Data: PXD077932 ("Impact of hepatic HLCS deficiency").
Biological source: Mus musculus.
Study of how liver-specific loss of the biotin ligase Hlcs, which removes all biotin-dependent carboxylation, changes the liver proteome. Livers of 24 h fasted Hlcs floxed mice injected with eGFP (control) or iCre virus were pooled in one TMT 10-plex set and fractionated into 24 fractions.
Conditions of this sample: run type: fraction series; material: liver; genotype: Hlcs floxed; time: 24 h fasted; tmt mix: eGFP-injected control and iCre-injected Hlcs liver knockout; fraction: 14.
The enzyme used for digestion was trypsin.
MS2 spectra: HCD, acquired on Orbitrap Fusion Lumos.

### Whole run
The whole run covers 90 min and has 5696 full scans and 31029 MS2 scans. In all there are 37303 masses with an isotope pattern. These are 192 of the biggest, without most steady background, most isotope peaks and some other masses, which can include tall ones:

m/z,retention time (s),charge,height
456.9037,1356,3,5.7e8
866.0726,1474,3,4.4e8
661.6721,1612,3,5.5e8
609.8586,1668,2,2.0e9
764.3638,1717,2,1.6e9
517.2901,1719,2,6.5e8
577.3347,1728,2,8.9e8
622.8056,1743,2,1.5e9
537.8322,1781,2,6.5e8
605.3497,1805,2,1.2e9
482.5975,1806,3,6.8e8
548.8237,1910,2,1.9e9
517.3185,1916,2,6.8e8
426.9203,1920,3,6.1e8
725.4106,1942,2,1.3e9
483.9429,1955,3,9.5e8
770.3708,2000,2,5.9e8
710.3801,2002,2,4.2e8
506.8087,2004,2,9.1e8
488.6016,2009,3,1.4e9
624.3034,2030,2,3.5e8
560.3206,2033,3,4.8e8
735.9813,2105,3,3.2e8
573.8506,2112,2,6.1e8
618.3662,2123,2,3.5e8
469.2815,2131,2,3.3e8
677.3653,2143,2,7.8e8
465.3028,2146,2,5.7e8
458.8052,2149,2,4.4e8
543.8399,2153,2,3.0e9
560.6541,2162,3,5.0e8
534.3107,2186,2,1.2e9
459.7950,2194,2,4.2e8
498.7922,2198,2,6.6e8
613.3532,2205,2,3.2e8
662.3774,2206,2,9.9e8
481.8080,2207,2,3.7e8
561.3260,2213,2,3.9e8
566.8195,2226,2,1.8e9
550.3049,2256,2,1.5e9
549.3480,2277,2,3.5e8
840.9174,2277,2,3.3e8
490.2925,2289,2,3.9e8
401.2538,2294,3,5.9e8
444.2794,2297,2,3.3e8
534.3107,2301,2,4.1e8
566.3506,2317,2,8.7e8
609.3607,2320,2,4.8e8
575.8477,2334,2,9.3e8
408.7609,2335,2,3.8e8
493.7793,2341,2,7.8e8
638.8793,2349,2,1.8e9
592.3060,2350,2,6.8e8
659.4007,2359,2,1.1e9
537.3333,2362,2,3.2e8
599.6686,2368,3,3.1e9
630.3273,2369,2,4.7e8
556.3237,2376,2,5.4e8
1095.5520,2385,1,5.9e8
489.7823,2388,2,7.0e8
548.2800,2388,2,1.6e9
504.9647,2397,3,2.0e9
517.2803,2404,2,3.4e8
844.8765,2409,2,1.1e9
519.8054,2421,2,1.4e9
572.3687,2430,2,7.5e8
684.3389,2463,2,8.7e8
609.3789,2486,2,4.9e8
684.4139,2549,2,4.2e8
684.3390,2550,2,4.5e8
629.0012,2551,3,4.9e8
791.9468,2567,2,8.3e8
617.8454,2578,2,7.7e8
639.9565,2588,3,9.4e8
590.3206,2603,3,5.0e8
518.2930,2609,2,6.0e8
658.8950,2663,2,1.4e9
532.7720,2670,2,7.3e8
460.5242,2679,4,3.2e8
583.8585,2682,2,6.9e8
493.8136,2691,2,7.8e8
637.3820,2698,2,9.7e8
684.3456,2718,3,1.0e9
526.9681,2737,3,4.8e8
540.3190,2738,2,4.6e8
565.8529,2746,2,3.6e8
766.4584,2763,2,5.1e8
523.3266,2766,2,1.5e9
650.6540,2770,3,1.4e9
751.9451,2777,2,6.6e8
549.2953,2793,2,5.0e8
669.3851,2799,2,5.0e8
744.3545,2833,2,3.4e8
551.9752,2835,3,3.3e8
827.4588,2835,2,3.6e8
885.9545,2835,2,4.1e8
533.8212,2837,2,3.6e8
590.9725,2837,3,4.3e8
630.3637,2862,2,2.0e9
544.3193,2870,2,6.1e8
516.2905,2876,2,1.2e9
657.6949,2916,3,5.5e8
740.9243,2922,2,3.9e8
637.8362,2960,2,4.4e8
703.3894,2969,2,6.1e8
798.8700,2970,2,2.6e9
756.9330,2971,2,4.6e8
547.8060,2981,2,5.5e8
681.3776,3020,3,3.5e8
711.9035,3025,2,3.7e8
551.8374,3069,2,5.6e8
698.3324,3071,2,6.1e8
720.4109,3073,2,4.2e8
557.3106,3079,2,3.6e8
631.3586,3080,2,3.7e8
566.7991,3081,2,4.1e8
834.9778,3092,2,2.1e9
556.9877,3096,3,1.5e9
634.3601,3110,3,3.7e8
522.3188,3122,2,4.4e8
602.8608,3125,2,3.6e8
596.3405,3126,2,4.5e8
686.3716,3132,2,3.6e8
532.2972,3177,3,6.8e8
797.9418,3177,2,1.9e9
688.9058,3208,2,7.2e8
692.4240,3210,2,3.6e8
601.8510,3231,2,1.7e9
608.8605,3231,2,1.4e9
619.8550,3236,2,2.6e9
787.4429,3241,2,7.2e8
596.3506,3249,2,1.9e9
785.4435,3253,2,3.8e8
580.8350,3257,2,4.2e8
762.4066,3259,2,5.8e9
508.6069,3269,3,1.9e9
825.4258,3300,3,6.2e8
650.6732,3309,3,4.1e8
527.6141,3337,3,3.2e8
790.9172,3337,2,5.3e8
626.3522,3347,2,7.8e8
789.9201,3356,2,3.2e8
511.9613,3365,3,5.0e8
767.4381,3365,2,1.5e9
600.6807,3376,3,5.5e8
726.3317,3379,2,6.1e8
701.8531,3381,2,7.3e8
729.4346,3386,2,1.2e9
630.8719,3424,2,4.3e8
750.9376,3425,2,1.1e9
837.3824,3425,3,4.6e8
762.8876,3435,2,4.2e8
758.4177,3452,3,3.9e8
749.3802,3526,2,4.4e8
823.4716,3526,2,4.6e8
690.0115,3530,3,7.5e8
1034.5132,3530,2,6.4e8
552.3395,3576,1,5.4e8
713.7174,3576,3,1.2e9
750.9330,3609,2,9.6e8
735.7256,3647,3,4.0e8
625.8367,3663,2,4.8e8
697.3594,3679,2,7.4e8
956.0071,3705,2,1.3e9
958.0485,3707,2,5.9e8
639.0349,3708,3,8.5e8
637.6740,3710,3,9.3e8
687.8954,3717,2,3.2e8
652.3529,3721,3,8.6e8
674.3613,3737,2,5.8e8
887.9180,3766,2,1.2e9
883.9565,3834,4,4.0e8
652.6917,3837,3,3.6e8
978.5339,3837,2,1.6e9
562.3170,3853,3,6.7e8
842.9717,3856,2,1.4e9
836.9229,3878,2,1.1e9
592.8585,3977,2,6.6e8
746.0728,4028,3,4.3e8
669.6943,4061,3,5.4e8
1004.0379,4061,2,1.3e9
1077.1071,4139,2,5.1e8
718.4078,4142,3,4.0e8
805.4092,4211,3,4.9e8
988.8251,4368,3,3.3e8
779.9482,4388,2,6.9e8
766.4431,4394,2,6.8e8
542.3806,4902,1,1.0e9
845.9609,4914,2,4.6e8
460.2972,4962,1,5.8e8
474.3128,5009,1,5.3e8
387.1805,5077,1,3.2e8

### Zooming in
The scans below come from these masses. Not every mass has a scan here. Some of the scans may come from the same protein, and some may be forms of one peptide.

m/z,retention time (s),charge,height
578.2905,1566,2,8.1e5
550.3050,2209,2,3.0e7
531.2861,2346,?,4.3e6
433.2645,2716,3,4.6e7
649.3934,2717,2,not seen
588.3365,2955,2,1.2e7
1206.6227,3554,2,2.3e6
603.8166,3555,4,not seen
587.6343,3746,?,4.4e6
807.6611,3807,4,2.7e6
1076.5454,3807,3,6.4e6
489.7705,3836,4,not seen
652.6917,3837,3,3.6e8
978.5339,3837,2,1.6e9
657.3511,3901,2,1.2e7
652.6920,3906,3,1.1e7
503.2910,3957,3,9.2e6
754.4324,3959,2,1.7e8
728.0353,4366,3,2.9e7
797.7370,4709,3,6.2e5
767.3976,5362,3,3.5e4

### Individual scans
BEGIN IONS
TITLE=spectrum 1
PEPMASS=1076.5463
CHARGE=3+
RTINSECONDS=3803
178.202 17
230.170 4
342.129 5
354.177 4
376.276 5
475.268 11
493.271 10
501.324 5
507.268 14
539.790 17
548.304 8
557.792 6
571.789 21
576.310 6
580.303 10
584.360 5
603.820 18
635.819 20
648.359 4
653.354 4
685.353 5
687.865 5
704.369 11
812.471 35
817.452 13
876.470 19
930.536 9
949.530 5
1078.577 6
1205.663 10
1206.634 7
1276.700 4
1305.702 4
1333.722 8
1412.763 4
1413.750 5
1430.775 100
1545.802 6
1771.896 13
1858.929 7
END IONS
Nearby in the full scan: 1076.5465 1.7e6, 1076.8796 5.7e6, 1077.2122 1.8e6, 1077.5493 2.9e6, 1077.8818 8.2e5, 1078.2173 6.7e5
Proposed peptide: [+229.1629]-GLTM[+15.9949]LDHEQVSPEDPGAQFLIQTGSVGR
Probability: 99%
Fragment ions:
230.170,intact tag
342.129,internal PED
354.177,internal PGAQ
475.268,y5
501.324,b3
507.268,b7++
571.789,b8++
576.310,y6
584.360,b4-CH4SO
635.819,b9++
648.359,b4
685.353,b10++
704.369,y7
812.471,b6-CH4SO
817.452,y8
876.470,b6
930.536,y9
949.530,b7-CH4SO
1078.577,b8-CH4SO
1205.663,y11
1206.634,b9-CH4SO
1276.700,y12
1305.702,b10-CH4SO
1333.722,y13
1412.763,y14-H2O
1413.750,y14-NH3
1430.775,y14
1545.802,y15
1771.896,y17
1858.929,y18

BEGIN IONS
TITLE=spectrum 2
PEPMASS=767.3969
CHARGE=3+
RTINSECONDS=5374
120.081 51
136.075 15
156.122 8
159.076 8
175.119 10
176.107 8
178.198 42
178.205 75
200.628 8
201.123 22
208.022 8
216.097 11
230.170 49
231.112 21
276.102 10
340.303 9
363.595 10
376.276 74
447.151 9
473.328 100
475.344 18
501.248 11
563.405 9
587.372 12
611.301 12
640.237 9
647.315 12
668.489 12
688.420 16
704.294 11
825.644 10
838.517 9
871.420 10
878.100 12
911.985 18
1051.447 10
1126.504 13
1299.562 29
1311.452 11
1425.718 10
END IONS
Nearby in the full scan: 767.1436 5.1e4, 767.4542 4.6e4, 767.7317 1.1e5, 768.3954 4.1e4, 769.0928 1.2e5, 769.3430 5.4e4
Proposed peptide: none found

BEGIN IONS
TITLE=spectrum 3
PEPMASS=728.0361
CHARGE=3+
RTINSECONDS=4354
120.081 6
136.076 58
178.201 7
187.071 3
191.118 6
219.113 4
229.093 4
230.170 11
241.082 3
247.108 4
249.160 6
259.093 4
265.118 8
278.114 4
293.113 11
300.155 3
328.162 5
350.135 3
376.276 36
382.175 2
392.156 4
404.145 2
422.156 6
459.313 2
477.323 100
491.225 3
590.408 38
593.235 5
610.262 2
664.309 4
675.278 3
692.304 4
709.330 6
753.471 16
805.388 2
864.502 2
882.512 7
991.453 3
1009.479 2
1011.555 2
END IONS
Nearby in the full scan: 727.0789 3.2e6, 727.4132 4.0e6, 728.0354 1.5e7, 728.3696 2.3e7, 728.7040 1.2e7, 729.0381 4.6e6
Proposed peptide: none found

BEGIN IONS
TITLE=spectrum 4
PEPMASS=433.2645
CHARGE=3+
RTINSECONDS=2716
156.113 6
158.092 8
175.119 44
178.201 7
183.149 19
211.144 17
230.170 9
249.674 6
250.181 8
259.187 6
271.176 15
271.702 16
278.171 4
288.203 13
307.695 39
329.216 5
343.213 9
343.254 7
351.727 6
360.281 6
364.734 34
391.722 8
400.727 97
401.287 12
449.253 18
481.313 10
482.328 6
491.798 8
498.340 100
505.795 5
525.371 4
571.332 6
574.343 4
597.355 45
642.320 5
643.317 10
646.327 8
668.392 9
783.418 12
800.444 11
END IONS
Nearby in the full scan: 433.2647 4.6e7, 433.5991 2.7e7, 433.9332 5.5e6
Proposed peptide: [+229.1629]-LRDADPILR
Probability: 99%
Fragment ions:
158.092,y1-NH3
175.119,y1
183.149,internal PI-CO
211.144,internal PI
230.170,intact tag
249.674,y4++
250.181,b2++
271.176,y2-NH3
288.203,y2
307.695,b3++
343.213,b4++
343.254,b1
391.722,b5-H2O++
400.727,b5++
401.287,y3
449.253,b6++
481.313,y4-NH3
482.328,b2-NH3
498.340,y4
505.795,b7++
597.355,b3-NH3
668.392,b4-NH3
783.418,b5-NH3
800.444,b5

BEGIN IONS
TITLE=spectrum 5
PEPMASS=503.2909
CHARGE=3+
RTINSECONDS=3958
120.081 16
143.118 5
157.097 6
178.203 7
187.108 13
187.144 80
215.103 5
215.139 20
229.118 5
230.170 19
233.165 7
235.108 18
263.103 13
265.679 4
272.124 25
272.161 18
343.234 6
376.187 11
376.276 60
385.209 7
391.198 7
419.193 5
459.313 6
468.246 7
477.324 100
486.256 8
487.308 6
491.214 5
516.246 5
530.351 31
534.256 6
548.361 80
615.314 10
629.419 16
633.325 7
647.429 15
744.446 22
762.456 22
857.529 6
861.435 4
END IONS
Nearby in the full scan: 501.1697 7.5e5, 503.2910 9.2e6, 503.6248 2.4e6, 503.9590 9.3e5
Proposed peptide: TLGVDFIDVATK[+229.1629]
Probability: 99%
Fragment ions:
120.081,imm(F)
157.097,internal GV
187.108,internal VD-CO
187.144,a2
215.103,internal VD
215.139,b2
229.118,internal ID
230.170,intact tag
235.108,internal DF-CO
263.103,internal DF
265.679,y3-H2O++
272.124,internal GVD
272.161,b3
376.187,internal DFI
376.276,y1
385.209,internal LGVD
419.193,internal GVDF
459.313,y2-H2O
468.246,b5-H2O
477.324,y2
486.256,b5
491.214,internal DFID
530.351,y3-H2O
548.361,y3
615.314,b6-H2O
629.419,y4-H2O
633.325,b6
647.429,y4
744.446,y5-H2O
762.456,y5
857.529,y6-H2O
861.435,b8

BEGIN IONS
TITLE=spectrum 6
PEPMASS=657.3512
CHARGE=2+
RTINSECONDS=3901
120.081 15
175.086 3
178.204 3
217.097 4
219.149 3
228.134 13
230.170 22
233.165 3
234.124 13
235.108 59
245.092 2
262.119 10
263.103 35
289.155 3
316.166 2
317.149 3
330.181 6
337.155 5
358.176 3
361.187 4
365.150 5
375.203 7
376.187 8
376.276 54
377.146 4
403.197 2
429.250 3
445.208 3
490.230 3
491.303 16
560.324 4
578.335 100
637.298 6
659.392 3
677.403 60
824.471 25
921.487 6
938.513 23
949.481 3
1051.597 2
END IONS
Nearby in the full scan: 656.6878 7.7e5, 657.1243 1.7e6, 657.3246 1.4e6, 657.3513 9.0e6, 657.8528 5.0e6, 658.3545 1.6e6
Proposed peptide: DFINFVSDK[+229.1629]
Probability: 99%
Fragment ions:
120.081,imm(F)
228.134,internal IN
230.170,intact tag
234.124,internal NF-CO
235.108,a2
245.092,b2-H2O
262.119,internal NF
263.103,b2
358.176,b3-H2O
361.187,internal NFV
375.203,internal FIN
376.187,b3
376.276,y1
490.230,b4
491.303,y2
560.324,y3-H2O
578.335,y3
637.298,b5
659.392,y4-H2O
677.403,y4
824.471,y5
921.487,y6-NH3
938.513,y6
1051.597,y7

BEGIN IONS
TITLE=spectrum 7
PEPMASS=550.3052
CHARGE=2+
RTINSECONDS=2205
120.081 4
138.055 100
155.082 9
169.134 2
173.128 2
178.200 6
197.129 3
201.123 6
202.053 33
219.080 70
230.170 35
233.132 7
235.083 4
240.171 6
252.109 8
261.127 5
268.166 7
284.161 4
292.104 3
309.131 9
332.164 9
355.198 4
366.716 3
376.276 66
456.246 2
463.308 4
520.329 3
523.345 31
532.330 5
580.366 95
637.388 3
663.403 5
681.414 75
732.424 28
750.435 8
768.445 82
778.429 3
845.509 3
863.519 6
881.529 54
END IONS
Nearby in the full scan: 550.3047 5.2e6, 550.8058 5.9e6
Proposed peptide: AM[+15.9949]LSTGFK[+229.1629]
Probability: 99%
Fragment ions:
120.081,imm(F)
155.082,b2-CH4SO
173.128,internal LS-CO
201.123,internal LS
219.080,b2
230.170,intact tag
233.132,internal M[+15.9949]L-CO
261.127,internal M[+15.9949]L
268.166,b3-CH4SO
332.164,b3
355.198,b4-CH4SO
376.276,y1
456.246,b5-CH4SO
523.345,y2
580.366,y3
663.403,y4-H2O
681.414,y4
750.435,y5-H2O
768.445,y5
863.519,y6-H2O
881.529,y6

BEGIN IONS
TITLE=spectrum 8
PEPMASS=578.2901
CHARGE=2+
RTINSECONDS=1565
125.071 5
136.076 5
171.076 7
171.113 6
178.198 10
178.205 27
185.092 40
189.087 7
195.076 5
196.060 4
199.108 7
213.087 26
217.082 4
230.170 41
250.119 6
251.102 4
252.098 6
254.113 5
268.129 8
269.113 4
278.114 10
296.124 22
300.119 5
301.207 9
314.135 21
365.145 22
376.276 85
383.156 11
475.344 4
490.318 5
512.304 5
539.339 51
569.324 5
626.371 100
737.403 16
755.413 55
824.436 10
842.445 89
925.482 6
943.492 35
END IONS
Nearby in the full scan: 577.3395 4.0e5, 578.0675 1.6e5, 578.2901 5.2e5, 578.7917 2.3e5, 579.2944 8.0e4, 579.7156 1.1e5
Proposed peptide: DPTSESYK[+229.1629]
Probability: 99%
Fragment ions:
136.076,imm(Y)
171.076,internal TS-H2O
171.113,internal PT-CO
185.092,a2
189.087,internal TS
195.076,b2-H2O
199.108,internal PT
213.087,b2
217.082,internal SE
230.170,intact tag
251.102,internal SY
296.124,b3-H2O
314.135,b3
376.276,y1
383.156,b4-H2O
539.339,y2
626.371,y3
737.403,y4-H2O
755.413,y4
824.436,y5-H2O
842.445,y5
925.482,y6-H2O
943.492,y6

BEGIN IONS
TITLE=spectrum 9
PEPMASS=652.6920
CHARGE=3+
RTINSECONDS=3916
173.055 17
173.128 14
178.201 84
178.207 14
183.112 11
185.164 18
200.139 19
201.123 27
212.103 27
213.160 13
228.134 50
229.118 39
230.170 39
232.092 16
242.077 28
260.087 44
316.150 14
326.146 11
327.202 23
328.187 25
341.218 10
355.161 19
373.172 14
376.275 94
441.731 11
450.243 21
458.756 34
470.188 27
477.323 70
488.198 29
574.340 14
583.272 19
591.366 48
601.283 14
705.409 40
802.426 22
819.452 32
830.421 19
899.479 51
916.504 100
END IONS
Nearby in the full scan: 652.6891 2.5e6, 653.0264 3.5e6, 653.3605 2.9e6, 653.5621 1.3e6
Proposed peptide: DGSIDLVINLPNNNTK[+229.1629]
Probability: 99%
Fragment ions:
173.055,b2
173.128,internal SI-CO
183.112,internal SI-H2O
185.164,internal LV-CO
200.139,internal IN-CO
201.123,internal SI
212.103,internal PN
213.160,internal LV
228.134,internal IN
229.118,internal ID
230.170,intact tag
232.092,a3
242.077,b3-H2O
260.087,b3
316.150,internal SID
326.146,internal PNN
327.202,internal VIN
328.187,internal DLV
341.218,internal INL
355.161,b4-H2O
373.172,b4
376.275,y1
450.243,y6-NH3++
458.756,y6++
470.188,b5-H2O
477.323,y2
488.198,b5
574.340,y3-NH3
583.272,b6-H2O
591.366,y3
601.283,b6
705.409,y4
802.426,y5-NH3
819.452,y5
899.479,y6-NH3
916.504,y6

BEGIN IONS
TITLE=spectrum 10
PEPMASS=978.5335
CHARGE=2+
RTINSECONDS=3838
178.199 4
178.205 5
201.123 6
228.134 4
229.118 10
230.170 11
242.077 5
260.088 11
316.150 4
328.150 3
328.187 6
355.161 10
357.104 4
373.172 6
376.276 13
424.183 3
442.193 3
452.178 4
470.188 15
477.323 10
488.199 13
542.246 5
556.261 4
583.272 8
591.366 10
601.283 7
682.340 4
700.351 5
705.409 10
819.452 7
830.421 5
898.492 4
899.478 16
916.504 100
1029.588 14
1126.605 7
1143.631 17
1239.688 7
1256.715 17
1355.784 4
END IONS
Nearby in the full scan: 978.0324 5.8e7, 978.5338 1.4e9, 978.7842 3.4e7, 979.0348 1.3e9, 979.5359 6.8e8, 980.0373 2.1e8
The same neutral mass as scan 9, in a different charge state. Shared peaks include that scan's b5, b6, y1, y2, y3, y4, y5 and y6.
Proposed peptide: DGSIDLVINLPNNNTK[+229.1629]
Probability: 99%
Fragment ions:
201.123,internal SI
228.134,internal IN
229.118,internal ID
230.170,intact tag
242.077,b3-H2O
260.088,b3
316.150,internal SID
328.187,internal DLV
355.161,b4-H2O
373.172,b4
376.276,y1
470.188,b5-H2O
477.323,y2
488.199,b5
583.272,b6-H2O
591.366,y3
601.283,b6
682.340,b7-H2O
700.351,b7
705.409,y4
819.452,y5
898.492,y6-H2O
899.478,y6-NH3
916.504,y6
1029.588,y7
1126.605,y8-NH3
1143.631,y8
1239.688,y9-NH3
1256.715,y9
1355.784,y10

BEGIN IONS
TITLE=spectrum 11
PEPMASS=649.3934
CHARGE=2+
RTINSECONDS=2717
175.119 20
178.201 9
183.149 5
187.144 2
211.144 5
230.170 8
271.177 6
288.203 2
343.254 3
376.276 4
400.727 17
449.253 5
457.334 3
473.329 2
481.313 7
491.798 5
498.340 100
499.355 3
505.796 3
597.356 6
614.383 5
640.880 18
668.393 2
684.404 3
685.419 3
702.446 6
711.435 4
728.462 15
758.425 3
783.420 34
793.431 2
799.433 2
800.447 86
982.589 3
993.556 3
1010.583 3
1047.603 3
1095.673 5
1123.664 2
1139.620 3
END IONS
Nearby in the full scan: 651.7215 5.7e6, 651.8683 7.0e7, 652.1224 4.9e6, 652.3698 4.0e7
Same neutral mass as scan 4, at another charge and at about the same time. Shared peaks include scan 4's b1, b5, b5++, b6++, b7++, y1, y2 and y4.
Proposed peptide: [+229.1629]-LRDADPILR
Probability: 99%
Fragment ions:
175.119,y1
183.149,internal PI-CO
211.144,internal PI
230.170,intact tag
271.177,y2-NH3
288.203,y2
343.254,b1
400.727,b5++
449.253,b6++
481.313,y4-NH3
498.340,y4
499.355,b2
505.796,b7++
597.356,b3-NH3
614.383,b3
640.880,precursor-NH3++
668.393,b4-NH3
684.404,y6
685.419,b4
783.420,b5-NH3
799.433,y7
800.447,b5
982.589,a7
993.556,b7-NH3
1010.583,b7
1095.673,a8
1123.664,b8

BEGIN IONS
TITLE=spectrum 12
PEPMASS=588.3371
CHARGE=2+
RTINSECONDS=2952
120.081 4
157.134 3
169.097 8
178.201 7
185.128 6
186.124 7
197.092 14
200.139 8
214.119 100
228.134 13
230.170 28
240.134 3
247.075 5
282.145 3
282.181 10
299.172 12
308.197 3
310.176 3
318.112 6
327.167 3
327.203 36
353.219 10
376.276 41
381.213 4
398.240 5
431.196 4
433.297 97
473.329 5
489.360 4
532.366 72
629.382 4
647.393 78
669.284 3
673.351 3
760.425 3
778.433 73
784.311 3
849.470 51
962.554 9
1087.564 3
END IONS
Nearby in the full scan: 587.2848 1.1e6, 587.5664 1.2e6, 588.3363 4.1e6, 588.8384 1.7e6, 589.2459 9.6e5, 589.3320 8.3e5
Proposed peptide: VNLAMDVGK[+229.1629]
Probability: 99%
Fragment ions:
157.134,internal LA-CO
185.128,internal LA
186.124,a2
197.092,b2-NH3
200.139,internal NL-CO
214.119,b2
228.134,internal NL
230.170,intact tag
247.075,internal MD
299.172,internal NLA
310.176,b3-NH3
318.112,internal AMD
327.203,b3
376.276,y1
381.213,b4-NH3
398.240,b4
431.196,internal LAMD
433.297,y2
532.366,y3
629.382,y4-H2O
647.393,y4
760.425,y5-H2O
778.433,y5
849.470,y6
962.554,y7

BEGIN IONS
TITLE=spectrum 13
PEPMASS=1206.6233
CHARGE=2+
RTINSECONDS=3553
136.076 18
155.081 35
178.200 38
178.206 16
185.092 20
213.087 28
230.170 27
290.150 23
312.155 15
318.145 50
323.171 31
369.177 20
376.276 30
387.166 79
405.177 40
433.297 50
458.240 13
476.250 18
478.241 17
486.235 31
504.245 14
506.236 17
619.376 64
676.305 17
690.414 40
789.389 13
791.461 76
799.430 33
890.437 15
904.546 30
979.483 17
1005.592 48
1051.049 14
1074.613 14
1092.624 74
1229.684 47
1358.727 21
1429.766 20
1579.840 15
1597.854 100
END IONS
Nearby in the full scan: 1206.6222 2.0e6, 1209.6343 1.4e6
Proposed peptide: DPVPGYSVPAAEHSTITAWGK[+229.1629]
Probability: 99%
Fragment ions:
136.076,imm(Y)
155.081,internal PG
185.092,a2
213.087,b2
230.170,intact tag
312.155,b3
318.145,internal PGY
369.177,internal PAAE
376.276,y1
405.177,internal PGYS
433.297,y2
504.245,internal PGYSV
506.236,internal PAAEH
619.376,y3
690.414,y4
791.461,y5
799.430,y13++
904.546,y6
1005.592,y7
1051.049,y18++
1074.613,y8-H2O
1092.624,y8
1229.684,y9
1358.727,y10
1429.766,y11
1579.840,y13-H2O
1597.854,y13

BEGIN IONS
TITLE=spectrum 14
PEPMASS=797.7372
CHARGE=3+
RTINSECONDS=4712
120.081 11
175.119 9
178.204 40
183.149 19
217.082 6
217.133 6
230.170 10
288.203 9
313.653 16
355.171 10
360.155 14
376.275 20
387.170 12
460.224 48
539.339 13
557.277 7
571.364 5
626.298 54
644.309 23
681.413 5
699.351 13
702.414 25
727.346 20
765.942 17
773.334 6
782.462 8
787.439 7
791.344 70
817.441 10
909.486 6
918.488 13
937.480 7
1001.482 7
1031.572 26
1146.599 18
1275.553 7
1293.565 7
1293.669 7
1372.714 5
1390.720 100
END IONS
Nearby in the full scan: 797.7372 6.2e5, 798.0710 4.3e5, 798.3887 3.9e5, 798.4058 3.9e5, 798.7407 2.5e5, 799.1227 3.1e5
Proposed peptide: [+229.1629]-DDPSM[+15.9949]PLPFDLTDVVSELR
Probability: 99%
Fragment ions:
120.081,imm(F)
175.119,y1
217.082,internal TD
230.170,intact tag
288.203,y2
360.155,internal PFD
460.224,b2
557.277,b3
626.298,b4-H2O
644.309,b4
702.414,y6
727.346,b5-CH4SO
773.334,b5-H2O
791.344,b5
817.441,y7
918.488,y8
937.480,b7-CH4SO
1001.482,b7
1031.572,y9
1146.599,y10
1293.669,y11
1372.714,y12-H2O
1390.720,y12

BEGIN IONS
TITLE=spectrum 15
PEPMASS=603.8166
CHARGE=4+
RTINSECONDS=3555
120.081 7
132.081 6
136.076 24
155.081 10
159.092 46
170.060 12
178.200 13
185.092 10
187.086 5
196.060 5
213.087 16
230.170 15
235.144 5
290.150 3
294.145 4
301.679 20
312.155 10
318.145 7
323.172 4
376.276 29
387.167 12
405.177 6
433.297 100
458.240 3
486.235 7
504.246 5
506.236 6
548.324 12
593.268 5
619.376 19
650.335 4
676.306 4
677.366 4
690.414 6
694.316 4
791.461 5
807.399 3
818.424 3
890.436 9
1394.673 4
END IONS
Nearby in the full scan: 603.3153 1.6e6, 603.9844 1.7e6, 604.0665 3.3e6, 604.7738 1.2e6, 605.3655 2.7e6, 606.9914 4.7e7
Same neutral mass as scan 13, in a different charge state and at about the same time. The peaks in common include scan 13's b2, b3, y1, y2, y3, y4 and y5.
Proposed peptide: DPVPGYSVPAAEHSTITAWGK[+229.1629]
Probability: 90%
Fragment ions:
136.076,imm(Y)
155.081,internal PG
159.092,imm(W)
185.092,a2
213.087,b2
230.170,intact tag
294.145,b3-H2O
301.679,y3-NH3++
312.155,b3
318.145,internal PGY
376.276,y1
405.177,internal PGYS
433.297,y2
504.246,internal PGYSV
506.236,internal PAAEH
593.268,internal PAAEHS
619.376,y3
690.414,y4
791.461,y5

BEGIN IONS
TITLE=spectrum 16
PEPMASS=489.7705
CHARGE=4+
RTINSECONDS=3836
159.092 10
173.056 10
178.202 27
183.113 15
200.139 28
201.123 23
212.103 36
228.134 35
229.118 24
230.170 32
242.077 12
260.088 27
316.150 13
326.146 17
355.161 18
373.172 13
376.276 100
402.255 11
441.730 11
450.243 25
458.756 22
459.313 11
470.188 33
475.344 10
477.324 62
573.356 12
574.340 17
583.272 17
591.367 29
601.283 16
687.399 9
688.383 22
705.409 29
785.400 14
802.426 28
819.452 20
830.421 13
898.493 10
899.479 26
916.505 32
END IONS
Same neutral mass as scan 10, in a different charge state and at about the same time. The peaks in common include that scan's b4, b6, y1, y2, y3, y4, y5 and y6.
Proposed peptide: DGSIDLVINLPNNNTK[+229.1629]
Probability: 99%
Fragment ions:
173.056,b2
183.113,internal SI-H2O
200.139,internal IN-CO
201.123,internal SI
212.103,internal PN
228.134,internal IN
229.118,internal ID
230.170,intact tag
242.077,b3-H2O
260.088,b3
316.150,internal SID
326.146,internal PNN
355.161,b4-H2O
373.172,b4
376.276,y1
450.243,y6-NH3++
458.756,y6++
459.313,y2-H2O
470.188,b5-H2O
477.324,y2
573.356,y3-H2O
574.340,y3-NH3
583.272,b6-H2O
591.367,y3
601.283,b6
687.399,y4-H2O
688.383,y4-NH3
705.409,y4
802.426,y5-NH3
819.452,y5
898.493,y6-H2O
899.479,y6-NH3
916.505,y6

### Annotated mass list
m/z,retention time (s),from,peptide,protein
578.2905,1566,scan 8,DPTSESYK[+229.1629],Sae1
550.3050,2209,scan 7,AM[+15.9949]LSTGFK[+229.1629],Cps1 (or a close relative)
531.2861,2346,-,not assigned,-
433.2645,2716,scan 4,[+229.1629]-LRDADPILR,Cps1
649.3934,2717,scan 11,[+229.1629]-LRDADPILR,Cps1
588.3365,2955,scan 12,VNLAMDVGK[+229.1629],Pkm
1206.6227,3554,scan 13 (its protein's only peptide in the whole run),DPVPGYSVPAAEHSTITAWGK[+229.1629],Nampt (rests on one peptide)
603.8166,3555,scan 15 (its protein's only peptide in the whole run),DPVPGYSVPAAEHSTITAWGK[+229.1629],Nampt (rests on one peptide)
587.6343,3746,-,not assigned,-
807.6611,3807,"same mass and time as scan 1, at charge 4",[+229.1629]-GLTM[+15.9949]LDHEQVSPEDPGAQFLIQTGSVGR,Sae1
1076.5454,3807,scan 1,[+229.1629]-GLTM[+15.9949]LDHEQVSPEDPGAQFLIQTGSVGR,Sae1
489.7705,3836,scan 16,DGSIDLVINLPNNNTK[+229.1629],Cps1
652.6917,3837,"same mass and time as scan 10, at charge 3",DGSIDLVINLPNNNTK[+229.1629],Cps1
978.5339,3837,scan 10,DGSIDLVINLPNNNTK[+229.1629],Cps1
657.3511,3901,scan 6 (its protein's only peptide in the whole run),DFINFVSDK[+229.1629],Tmx1 (rests on one peptide)
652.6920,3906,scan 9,DGSIDLVINLPNNNTK[+229.1629],Cps1
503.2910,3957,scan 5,TLGVDFIDVATK[+229.1629],Cps1
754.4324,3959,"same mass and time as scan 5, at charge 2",TLGVDFIDVATK[+229.1629],Cps1
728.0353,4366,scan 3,not assigned,-
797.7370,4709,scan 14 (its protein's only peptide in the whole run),[+229.1629]-DDPSM[+15.9949]PLPFDLTDVVSELR,Fto (rests on one peptide)
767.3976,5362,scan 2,not assigned,-

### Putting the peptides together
- Scans 1 and 8: 2 peptides of SUMO-activating enzyme subunit 1 (Sae1, Q9R1T2). These scans cover residues 66-93 and 260-267 of its 350 residues.
- Scans 4, 5, 7, 9, 10, 11 and 16: 4 peptides of Carbamoyl-phosphate synthase [ammonia], mitochondrial (Cps1, Q8C196). These scans cover residues 1270-1281, 1318-1326, 1349-1356 and 1429-1444 of its 1500 residues. 1 of the peptides could also come from a close relative.